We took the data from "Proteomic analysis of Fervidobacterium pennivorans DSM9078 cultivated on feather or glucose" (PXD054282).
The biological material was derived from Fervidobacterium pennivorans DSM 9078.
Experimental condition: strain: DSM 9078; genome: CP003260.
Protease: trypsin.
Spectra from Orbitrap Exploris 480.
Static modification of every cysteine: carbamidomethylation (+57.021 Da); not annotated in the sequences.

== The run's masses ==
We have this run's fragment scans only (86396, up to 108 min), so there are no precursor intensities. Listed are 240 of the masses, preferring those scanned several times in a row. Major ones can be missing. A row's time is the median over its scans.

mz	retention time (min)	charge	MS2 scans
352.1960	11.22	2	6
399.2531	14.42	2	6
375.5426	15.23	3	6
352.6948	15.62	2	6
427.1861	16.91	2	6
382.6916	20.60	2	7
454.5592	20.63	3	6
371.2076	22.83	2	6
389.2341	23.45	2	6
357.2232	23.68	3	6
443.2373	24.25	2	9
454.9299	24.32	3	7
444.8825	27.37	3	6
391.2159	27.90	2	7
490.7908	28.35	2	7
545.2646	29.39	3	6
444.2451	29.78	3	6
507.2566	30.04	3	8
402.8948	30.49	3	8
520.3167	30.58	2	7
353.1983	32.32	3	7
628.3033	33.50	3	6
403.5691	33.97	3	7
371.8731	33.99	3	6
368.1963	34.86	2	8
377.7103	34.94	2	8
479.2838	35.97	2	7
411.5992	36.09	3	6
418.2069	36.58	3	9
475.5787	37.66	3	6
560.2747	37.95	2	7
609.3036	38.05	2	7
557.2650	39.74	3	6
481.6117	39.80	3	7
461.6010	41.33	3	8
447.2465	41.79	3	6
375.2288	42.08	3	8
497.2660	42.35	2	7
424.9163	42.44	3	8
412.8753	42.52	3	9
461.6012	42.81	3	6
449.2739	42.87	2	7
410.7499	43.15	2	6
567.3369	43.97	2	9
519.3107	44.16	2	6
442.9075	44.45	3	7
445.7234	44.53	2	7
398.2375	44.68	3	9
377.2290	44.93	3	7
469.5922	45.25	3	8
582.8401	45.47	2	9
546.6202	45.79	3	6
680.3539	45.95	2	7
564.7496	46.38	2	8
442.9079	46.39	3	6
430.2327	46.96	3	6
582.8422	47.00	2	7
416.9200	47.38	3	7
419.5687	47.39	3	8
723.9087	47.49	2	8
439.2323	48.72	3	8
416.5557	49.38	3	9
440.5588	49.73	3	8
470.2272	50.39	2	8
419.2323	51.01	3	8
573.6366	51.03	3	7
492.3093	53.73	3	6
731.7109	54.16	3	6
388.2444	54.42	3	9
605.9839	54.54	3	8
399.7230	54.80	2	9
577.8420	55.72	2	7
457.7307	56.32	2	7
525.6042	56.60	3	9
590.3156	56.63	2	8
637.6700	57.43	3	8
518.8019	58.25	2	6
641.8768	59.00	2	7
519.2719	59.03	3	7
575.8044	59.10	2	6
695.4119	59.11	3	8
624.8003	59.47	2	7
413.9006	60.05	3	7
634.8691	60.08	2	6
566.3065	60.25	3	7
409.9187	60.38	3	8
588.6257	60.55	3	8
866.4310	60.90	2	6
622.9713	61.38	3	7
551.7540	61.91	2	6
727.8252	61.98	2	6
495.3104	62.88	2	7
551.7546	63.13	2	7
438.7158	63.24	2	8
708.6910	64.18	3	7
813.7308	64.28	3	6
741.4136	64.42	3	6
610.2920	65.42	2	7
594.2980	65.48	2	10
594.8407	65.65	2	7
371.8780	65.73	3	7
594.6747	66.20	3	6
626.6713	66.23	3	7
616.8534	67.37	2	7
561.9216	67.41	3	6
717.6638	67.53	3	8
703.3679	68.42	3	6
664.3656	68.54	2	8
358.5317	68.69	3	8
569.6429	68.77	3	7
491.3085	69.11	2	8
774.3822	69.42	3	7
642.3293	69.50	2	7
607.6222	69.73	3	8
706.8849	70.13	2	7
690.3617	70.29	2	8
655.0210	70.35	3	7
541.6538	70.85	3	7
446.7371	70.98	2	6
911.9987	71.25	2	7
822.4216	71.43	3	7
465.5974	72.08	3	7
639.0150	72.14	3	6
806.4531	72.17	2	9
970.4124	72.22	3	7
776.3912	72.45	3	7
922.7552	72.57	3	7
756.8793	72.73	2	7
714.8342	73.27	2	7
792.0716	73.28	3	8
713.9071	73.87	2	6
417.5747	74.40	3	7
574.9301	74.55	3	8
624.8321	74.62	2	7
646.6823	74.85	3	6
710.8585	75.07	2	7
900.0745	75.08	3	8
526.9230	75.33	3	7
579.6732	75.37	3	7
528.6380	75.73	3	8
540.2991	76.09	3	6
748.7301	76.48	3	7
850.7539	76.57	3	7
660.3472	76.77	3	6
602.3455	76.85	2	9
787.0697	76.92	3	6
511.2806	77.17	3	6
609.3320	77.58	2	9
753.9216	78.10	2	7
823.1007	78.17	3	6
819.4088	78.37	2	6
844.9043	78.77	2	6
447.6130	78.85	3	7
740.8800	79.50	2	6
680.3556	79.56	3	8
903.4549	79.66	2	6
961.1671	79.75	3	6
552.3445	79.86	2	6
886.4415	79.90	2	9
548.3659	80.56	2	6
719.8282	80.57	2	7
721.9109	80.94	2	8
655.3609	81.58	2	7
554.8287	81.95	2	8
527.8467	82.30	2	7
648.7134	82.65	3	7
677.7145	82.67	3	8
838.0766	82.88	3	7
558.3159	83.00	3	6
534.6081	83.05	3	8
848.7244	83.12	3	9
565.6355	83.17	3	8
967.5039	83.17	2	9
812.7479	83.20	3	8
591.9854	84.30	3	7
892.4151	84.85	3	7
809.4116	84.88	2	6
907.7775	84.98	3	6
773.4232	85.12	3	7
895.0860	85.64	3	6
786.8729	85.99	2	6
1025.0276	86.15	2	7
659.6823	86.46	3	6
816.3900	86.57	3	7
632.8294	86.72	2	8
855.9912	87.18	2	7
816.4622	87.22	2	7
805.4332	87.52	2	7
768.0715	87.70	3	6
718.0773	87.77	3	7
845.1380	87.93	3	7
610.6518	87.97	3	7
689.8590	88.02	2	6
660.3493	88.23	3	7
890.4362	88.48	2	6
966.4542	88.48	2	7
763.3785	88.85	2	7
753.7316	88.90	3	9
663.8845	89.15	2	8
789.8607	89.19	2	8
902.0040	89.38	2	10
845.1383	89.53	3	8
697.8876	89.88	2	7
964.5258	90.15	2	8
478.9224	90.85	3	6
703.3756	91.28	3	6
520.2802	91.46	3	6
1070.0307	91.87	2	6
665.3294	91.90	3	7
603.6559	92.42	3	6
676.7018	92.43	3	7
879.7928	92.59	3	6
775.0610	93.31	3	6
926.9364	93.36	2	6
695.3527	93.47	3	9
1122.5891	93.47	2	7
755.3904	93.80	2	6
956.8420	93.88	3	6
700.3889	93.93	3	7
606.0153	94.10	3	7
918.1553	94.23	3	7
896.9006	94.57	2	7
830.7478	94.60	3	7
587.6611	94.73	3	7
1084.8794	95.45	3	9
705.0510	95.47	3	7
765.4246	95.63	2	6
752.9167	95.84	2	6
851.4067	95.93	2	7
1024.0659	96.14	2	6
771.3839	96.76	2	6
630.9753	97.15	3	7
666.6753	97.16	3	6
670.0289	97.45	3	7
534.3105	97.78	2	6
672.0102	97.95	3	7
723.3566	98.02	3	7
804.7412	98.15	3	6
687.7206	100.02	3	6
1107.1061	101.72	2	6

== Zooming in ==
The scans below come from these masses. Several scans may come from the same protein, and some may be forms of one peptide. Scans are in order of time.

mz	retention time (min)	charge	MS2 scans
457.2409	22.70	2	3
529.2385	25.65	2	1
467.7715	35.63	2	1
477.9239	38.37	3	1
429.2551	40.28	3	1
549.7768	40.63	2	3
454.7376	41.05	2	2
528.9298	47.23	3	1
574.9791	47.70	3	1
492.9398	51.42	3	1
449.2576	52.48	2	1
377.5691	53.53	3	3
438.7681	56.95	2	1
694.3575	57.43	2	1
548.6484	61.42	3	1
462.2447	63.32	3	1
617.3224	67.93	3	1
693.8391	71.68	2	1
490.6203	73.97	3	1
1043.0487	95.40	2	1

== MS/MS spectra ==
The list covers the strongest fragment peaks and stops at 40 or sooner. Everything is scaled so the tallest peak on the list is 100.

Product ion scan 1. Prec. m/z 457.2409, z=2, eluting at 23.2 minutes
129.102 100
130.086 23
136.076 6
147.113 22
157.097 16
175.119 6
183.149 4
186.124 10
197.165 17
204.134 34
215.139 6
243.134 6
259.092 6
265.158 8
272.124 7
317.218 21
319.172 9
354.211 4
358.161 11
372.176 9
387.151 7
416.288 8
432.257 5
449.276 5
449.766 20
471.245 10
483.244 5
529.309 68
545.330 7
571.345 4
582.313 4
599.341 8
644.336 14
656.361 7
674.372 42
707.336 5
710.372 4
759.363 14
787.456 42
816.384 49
Fragment ions: no assignments
Likeliest peptide: unknown
Seems to contain ions of: VGDDPIGSR/2 at m/z 458.23, with b2 = 157.097, y1 = 175.119, b3 = 272.124, y3 = 319.172, b4 = 387.151, y4 = 432.257, y5 = 529.309, y6 = 644.336, y7 = 759.363, y8 = 816.384

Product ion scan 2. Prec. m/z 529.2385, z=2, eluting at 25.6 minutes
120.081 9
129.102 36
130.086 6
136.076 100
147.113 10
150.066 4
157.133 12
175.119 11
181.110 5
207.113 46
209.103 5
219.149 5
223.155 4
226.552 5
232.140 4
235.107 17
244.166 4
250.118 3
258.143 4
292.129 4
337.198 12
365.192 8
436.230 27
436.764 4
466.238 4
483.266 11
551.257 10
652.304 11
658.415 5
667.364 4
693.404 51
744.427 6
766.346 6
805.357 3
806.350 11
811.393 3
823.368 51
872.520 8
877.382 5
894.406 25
Fragment ions: y1 +R = 175.119, y2 +G = 232.140, y4 +GF = 436.230, y5 +D = 551.257, y6 +T = 652.304, y7 +N = 766.346, y8 +G = 823.368, y9 +A = 894.406, b2 +YA = 235.107, b3 +G = 292.129, y8-H2O = 805.357, y8-NH3 = 806.350, y9-NH3 = 877.382, a2 = 207.113, imm(F) = 120.081, imm(Y) = 136.076
Likeliest peptide: YAGNTDGFGR (prob. 0.99)

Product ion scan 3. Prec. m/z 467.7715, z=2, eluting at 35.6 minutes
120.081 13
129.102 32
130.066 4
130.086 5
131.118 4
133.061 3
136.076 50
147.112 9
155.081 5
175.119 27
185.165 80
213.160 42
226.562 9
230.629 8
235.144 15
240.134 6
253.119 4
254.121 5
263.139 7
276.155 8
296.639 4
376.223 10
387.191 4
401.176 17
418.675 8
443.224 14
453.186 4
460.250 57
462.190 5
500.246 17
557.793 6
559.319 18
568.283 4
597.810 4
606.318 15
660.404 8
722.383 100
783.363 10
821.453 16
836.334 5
Fragment ions: y1 +R = 175.119, y4 +PST = 460.250, y4++ = 230.629, y5 +V = 559.319, y6 +Y = 722.383, y7 +V = 821.453, b2 +IV = 213.160, b3 +Y = 376.223, y4-NH3 = 443.224, a2 = 185.165, internal-VY-CO = 235.144, internal-VY = 263.139, imm(Y) = 136.076
Likeliest peptide: IVYVPSTR (prob. 0.99)

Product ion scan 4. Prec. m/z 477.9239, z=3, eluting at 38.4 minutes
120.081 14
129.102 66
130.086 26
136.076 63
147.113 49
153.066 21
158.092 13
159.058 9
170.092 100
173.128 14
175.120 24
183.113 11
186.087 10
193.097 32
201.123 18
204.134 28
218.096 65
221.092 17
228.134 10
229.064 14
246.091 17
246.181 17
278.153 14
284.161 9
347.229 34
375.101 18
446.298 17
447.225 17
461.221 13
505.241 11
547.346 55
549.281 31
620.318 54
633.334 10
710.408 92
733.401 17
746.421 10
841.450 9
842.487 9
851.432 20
Fragment ions: y1 +K = 147.113, y2 +G = 204.134, y4 +WD = 505.241, y5 +K = 633.334, y6 +L = 746.421, b2 +IN = 228.134, y1-H2O = 129.102, y1-NH3 = 130.086
Likeliest peptide: INAGTTQLKWDGK (prob. 0.90)

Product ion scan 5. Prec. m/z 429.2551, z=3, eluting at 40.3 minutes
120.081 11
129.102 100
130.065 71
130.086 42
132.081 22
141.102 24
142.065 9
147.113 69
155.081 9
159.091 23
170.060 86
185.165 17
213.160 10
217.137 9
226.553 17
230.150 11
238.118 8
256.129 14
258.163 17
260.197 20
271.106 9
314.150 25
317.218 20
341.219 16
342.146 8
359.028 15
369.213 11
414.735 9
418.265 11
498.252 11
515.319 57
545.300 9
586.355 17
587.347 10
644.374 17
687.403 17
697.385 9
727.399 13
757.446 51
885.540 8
Fragment ions: y1 +K = 147.113, y2 +I = 260.197, y7 = 757.446, y8 +K = 885.540, y1-H2O = 129.102, y1-NH3 = 130.086, internal-PATV = 369.213, internal-PATVE = 498.252, imm(W) = 159.091
Likeliest peptide: IWTKPATVEIK (prob. 0.90)

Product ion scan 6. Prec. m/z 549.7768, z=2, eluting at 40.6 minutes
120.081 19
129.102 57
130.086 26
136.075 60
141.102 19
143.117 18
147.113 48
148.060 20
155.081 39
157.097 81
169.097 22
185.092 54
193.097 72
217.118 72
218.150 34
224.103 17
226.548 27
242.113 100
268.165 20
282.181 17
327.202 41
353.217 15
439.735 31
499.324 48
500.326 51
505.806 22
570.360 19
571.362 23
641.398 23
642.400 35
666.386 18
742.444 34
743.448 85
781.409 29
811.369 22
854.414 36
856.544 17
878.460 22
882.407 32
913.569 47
Fragment ions: y1 +K = 147.113, y6 = 666.386, y7 +D = 781.409, y8 +P = 878.460, y8++ = 439.735, y1-H2O = 129.102, y1-NH3 = 130.086, a2 = 193.097, imm(Y) = 136.075
Likeliest peptide: GYPDGVYTVK (prob. 0.90)
Likely co-fragmented peptide: SPGLTAAPAIAK/2 at m/z 548.82, with b2 = 185.092, y2 = 218.150, b3 = 242.113, y5 = 499.324, y6 = 570.360, y7 = 641.398, y8 = 742.444

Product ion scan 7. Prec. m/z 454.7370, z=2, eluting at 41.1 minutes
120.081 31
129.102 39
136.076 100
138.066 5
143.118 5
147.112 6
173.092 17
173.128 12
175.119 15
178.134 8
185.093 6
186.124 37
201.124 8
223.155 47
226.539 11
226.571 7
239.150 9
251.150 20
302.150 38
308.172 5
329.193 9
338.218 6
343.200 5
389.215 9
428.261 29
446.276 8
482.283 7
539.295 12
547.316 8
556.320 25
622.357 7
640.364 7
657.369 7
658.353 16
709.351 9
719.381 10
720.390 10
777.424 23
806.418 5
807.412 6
Fragment ions: no assignments
Likeliest peptide: unassigned

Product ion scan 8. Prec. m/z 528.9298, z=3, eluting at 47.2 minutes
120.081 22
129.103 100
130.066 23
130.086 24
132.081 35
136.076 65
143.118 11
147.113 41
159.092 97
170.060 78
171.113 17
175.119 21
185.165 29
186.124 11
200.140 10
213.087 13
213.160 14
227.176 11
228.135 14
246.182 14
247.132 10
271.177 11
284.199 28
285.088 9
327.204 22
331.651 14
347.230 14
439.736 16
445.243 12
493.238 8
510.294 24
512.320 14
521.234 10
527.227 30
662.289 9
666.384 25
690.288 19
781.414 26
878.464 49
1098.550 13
Against scan 6, the neutral mass is about 486.23 Da heavier. The peaks in common include that scan's y1, y6, y7, y8 and y8++.
Fragment ions: y1 +K = 147.113, y2 +V = 246.182, y3 +T = 347.230, y4 +Y = 510.294, y6 +GV = 666.384, y7 +D = 781.414, y8 +P = 878.464, y8++ = 439.736, y10 +GY = 1098.550, y1-H2O = 129.103, y1-NH3 = 130.086, b5-NH3 = 527.227, b6-NH3 = 690.288, internal-GK = 186.124, internal-PD = 213.087, imm(Y) = 136.076, imm(W) = 159.092
Likeliest peptide: WDGKGYPDGVYTVK (prob. 0.99)

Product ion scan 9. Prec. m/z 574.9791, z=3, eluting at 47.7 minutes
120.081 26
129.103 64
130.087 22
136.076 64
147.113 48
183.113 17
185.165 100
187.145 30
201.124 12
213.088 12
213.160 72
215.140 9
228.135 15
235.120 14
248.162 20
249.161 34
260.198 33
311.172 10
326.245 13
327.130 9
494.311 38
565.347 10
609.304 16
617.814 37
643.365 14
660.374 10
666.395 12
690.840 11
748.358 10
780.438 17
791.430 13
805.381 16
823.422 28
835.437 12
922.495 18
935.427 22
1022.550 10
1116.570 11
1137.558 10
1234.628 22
Fragment ions: y1 +K = 147.113, y2 +L = 260.198, y4 +PH = 494.311, y5 +A = 565.347, y6 +T = 666.395, y7 +N = 780.438, y9 +NQ = 1022.550, y10 +D = 1137.558, y11 +P = 1234.628, y11++ = 617.814, b2 +IV = 213.160, b3 +L = 326.245, y1-H2O = 129.103, y1-NH3 = 130.087, y11-NH3++ = 609.304, a2 = 185.165, internal-PD = 213.088, internal-PH = 235.120, internal-PDN = 327.130, imm(Y) = 136.076
Likeliest peptide: IVLYPDNQNTAPHLK (prob. 0.99)

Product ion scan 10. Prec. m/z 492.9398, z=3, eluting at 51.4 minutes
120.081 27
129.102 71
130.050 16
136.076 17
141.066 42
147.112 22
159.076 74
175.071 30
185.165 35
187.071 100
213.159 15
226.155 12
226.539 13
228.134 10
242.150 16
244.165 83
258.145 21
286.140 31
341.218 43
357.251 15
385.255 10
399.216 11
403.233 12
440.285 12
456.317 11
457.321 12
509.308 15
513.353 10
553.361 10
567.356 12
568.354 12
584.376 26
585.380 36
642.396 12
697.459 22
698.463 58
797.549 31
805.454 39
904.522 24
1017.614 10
Fragment ions: y3 +PLR = 385.255, y4 +K = 513.353, y5 +E = 642.396, y6 +Y = 805.454, y6++ = 403.233, y7 +V = 904.522, y8 +I = 1017.614, y8++ = 509.308, a2 = 175.071, imm(Y) = 136.076
Likeliest peptide: DSSGIIVYEKPLR (prob. 0.99)

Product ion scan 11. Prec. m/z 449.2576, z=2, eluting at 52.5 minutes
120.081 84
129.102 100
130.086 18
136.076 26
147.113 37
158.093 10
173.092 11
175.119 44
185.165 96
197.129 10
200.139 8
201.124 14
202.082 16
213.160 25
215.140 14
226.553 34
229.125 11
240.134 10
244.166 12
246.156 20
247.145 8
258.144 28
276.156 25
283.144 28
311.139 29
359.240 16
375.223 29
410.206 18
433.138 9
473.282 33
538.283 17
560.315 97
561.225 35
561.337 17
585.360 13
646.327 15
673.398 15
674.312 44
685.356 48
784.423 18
Fragment ions: y1 +K = 147.113, y2 +E = 276.156, y3 +V = 375.223, y4 +Y = 538.283, y5 +F = 685.356, y6 +V = 784.423, b2 +IV = 213.160, y1-H2O = 129.102, y1-NH3 = 130.086, y2-H2O = 258.144, a2 = 185.165, internal-VFY = 410.206, imm(F) = 120.081, imm(Y) = 136.076
Likeliest peptide: IVFYVEK (prob. 0.99)
Likely co-fragmented peptide: KMEGDILSNIAR/3 at m/z 449.57, with y1 = 175.119, y2 = 246.156, y3 = 359.240, y4 = 473.282, y5 = 560.315, y6 = 673.398

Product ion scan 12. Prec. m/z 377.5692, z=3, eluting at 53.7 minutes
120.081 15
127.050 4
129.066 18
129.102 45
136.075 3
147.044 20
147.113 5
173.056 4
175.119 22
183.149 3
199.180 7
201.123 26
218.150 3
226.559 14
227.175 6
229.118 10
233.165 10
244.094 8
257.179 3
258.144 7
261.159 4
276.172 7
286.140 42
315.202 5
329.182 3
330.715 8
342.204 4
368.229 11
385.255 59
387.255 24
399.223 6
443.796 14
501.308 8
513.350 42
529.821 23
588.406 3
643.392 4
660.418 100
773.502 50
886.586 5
Fragment ions: y1 +R = 175.119, y3 +PL = 385.255, y4 +K = 513.350, y4++ = 257.179, b2 +II = 227.175, y3-NH3 = 368.229, a2 = 199.180, imm(Y) = 136.075
Likeliest peptide: IIVYEKPLR (prob. 0.95)

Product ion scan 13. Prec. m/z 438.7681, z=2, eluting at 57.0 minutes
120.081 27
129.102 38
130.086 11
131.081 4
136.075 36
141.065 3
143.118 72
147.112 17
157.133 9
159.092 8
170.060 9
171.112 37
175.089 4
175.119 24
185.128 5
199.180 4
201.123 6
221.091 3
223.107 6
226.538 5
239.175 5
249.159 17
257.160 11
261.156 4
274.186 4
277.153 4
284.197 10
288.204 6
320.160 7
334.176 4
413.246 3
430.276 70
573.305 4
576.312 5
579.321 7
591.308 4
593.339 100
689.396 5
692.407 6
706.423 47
Fragment ions: y1 +R = 175.119, y2 +V = 274.186, y4 +GV = 430.276, y5 +Y = 593.339, y6 +L = 706.423, b2 +GL = 171.112, b3 +L = 284.197, y2-NH3 = 257.160, y4-NH3 = 413.246, y5-NH3 = 576.312, y6-NH3 = 689.396, a2 = 143.118, internal-YG = 221.091, internal-LY-CO = 249.159, internal-LY = 277.153, internal-YGV = 320.160, internal-LYG = 334.176, imm(Y) = 136.075
Likeliest peptide: GLLYGVVR (prob. 0.99)

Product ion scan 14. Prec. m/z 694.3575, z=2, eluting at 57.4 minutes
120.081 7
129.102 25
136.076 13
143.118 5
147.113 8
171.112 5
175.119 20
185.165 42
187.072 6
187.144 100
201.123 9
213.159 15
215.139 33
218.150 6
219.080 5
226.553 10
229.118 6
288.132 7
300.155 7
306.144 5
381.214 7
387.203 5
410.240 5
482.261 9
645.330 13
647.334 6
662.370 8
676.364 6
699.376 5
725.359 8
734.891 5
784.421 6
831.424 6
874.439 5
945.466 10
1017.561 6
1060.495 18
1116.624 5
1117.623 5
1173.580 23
Fragment ions: y1 +K = 147.113, y2 +A = 218.150, y3 +Y = 381.214, y4 +T = 482.261, y5 +Y = 645.330, y7 +SV = 831.424, y8 +N = 945.466, y9 +D = 1060.495, y10 +I = 1173.580, b2 +TI = 215.139, y1-H2O = 129.102, y2-NH3 = 201.123, a2 = 187.144, internal-ID = 229.118, imm(Y) = 136.076
Likeliest peptide: TIIDNSVYTYAK (prob. 0.99)

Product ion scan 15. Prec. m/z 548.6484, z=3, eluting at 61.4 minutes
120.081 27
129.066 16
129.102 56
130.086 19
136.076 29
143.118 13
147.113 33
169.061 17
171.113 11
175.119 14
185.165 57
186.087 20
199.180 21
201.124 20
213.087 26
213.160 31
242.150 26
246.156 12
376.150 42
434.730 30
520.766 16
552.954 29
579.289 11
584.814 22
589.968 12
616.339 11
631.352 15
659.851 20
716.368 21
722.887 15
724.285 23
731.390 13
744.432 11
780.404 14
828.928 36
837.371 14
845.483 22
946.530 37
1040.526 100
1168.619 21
Fragment ions: y1 +R = 175.119, y2 +A = 246.156, y5 +QKE = 631.352, y6 +I = 744.432, y7 +T = 845.483, y8 +T = 946.530, y11++ +DGL = 616.339, y12++ +S = 659.851, b2 +VL = 213.160, a2 = 185.165
Likeliest peptide: VLLSDGLTTIQKEAR (prob. 0.99)

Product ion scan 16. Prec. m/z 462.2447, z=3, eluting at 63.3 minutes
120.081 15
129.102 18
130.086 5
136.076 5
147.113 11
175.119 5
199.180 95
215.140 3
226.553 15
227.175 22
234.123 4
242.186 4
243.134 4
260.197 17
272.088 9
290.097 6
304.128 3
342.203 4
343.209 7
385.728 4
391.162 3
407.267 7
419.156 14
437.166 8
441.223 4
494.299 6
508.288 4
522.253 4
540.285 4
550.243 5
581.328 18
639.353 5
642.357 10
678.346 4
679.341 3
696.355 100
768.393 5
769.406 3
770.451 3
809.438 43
Fragment ions: y1 +R = 175.119, y3 +HE = 441.223, y4 +V = 540.285, y5 +V = 639.353, y6 +E = 768.393, b3 +NFE = 391.162, a2 = 234.123, imm(F) = 120.081
Likeliest peptide: NFEIIEVVHER (prob. 0.90)
Likely co-fragmented peptide: LLDSSFLK/2 at m/z 461.77, with y1 = 147.113, b2 = 227.175, y2 = 260.197, b3 = 342.203, y3 = 407.267, y4 = 494.299, y5 = 581.328, y6 = 696.355, y7 = 809.438

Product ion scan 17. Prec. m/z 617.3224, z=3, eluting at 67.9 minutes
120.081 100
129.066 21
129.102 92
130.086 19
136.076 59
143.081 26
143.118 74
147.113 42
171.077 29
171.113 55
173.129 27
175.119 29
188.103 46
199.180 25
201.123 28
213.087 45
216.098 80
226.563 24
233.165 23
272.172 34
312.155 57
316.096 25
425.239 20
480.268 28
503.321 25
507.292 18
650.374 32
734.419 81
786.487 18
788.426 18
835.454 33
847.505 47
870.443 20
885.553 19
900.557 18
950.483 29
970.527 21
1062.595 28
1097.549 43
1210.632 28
Fragment ions: y1 +R = 175.119, y2 +P = 272.172, y4 +AH = 480.268, y6 +GI = 650.374, y8 +GQ = 835.454, y9 +D = 950.483, y10 +F = 1097.549, y11 +L = 1210.632, b2 +NT = 216.098, a2 = 188.103, internal-PDV = 312.155, internal-PDVI = 425.239, imm(F) = 120.081
Likeliest peptide: NTPDVILFDGQGIAHPR (prob. 0.99)
Likely co-fragmented peptide: AVSQLGAVFNVK/2 at m/z 616.85, with y1 = 147.113, b2 = 171.113, y4 = 507.292, y7 = 734.419, y8 = 847.505, y10 = 1062.595

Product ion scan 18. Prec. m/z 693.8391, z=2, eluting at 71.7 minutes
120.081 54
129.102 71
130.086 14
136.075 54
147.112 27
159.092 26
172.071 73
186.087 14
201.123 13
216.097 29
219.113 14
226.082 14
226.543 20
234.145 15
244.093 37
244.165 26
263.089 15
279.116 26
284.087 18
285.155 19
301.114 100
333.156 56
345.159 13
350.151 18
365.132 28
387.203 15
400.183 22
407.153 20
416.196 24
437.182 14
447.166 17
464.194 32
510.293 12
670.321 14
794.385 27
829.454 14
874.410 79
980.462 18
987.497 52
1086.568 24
Fragment ions: y1 +K = 147.112, y2 +S = 234.145, y4 +YL = 510.293, y5 +C = 670.321, y7 +GF = 874.410, y8 +I = 987.497, y9 +V = 1086.568, b2 +NG = 172.071, b3 +E = 301.114, b4 +V = 400.183, y1-H2O = 129.102, y1-NH3 = 130.086, b3-NH3 = 284.087, internal-LS = 201.123, internal-CYL = 437.182, imm(F) = 120.081, imm(Y) = 136.075
Likeliest peptide: NGEVIGFCYLSK (prob. 0.99)

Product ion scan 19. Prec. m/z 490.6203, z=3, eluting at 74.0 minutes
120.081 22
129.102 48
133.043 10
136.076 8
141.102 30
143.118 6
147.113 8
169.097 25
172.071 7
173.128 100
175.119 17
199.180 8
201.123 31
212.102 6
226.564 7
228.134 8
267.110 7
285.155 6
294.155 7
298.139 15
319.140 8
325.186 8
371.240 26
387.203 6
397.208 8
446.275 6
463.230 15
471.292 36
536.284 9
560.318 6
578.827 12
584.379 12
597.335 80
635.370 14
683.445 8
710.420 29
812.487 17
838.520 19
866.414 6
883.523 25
Fragment ions: y1 +R = 175.119, y3 +PV = 371.240, y5 +PE = 597.335, y6 +L = 710.420, y7 +K = 838.520, y10++ +NGF = 578.827, y11++ +L = 635.370, b2 +SL = 201.123, a2 = 173.128, internal-NG = 172.071, internal-LN = 228.134, internal-LNG = 285.155, internal-NGF = 319.140, internal-GFKL = 446.275, imm(F) = 120.081
Likeliest peptide: SLLNGFKLPEPVR (prob. 0.60); else SLINGFKLPEPVR (prob. 0.35)

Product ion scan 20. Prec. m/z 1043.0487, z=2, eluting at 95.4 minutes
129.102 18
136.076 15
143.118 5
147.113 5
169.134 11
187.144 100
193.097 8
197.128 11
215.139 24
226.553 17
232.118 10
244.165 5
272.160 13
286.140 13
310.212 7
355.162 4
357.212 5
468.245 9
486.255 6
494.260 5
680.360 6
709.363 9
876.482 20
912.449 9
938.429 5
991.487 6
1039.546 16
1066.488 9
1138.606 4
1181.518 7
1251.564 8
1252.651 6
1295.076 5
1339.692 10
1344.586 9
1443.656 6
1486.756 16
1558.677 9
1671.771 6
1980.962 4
Fragment ions: y1 +K = 147.113, y2 +P = 244.165, y4 +YS = 494.260, y6 +SV = 680.360, y8 +PV = 876.482, y9 +Y = 1039.546, y10 +V = 1138.606, y11 +N = 1252.651, y12 +S = 1339.692, y13 +F = 1486.756, b3 +LGD = 286.140, b5 +VT = 486.255, y1-H2O = 129.102, b5-H2O = 468.245, a2 = 143.118, imm(Y) = 136.076
Likeliest peptide: LGDVTIFSNVYPVSVYSPK (prob. 0.99)

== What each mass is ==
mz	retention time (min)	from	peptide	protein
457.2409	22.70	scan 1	unknown	-
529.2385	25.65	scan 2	YAGNTDGFGR	PEGA domain-containing protein (H9UEY8)
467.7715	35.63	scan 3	IVYVPSTR	PEGA domain-containing protein (H9UEY8)
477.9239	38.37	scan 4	INAGTTQLKWDGK	PEGA domain-containing protein (H9UEY8)
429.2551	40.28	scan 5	IWTKPATVEIK	FG-GAP repeat protein (H9UCS1)
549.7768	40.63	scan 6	GYPDGVYTVK	PEGA domain-containing protein (H9UEY8)
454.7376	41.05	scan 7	unknown	-
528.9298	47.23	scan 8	WDGKGYPDGVYTVK	PEGA domain-containing protein (H9UEY8)
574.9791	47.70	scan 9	IVLYPDNQNTAPHLK	FG-GAP repeat protein (H9UCS1)
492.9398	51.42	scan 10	DSSGIIVYEKPLR	PEGA domain-containing protein (H9UEY8)
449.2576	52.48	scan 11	IVFYVEK	PEGA domain-containing protein (H9UEY8)
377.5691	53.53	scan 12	IIVYEKPLR	PEGA domain-containing protein (H9UEY8)
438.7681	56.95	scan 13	GLLYGVVR	PEGA domain-containing protein (H9UEY8)
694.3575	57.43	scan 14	TIIDNSVYTYAK	PEGA domain-containing protein (H9UEY8)
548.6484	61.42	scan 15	VLLSDGLTTIQKEAR	PEGA domain-containing protein (H9UEY8)
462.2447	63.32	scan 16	NFEIIEVVHER	nfi
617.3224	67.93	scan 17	NTPDVILFDGQGIAHPR	nfi
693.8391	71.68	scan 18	NGEVIGFCYLSK	nfi
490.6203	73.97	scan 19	SLLNGFKLPEPVR (I or L uncertain)	nfi
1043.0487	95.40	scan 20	LGDVTIFSNVYPVSVYSPK	PEGA domain-containing protein (H9UEY8)

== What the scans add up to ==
- Scans 2, 3, 4, 6, 8, 10, 11, 12, 13, 14, 15 and 20: 12 peptides of PEGA domain-containing protein (Ferpe_2034, H9UEY8). These scans cover residues 75-84, 111-117, 121-155 and 242-304 of its 327 residues.
- Scans 5 and 9: 2 peptides of FG-GAP repeat protein (Ferpe_1226, H9UCS1). These scans cover residues 588-602 and 608-618 of its 627 residues.
- Scans 16, 17, 18 and 19: 4 peptides of Endonuclease V (nfi, H9UBJ0). These scans cover residues 65-75, 104-120, 164-175 and 200-212 of its 223 residues.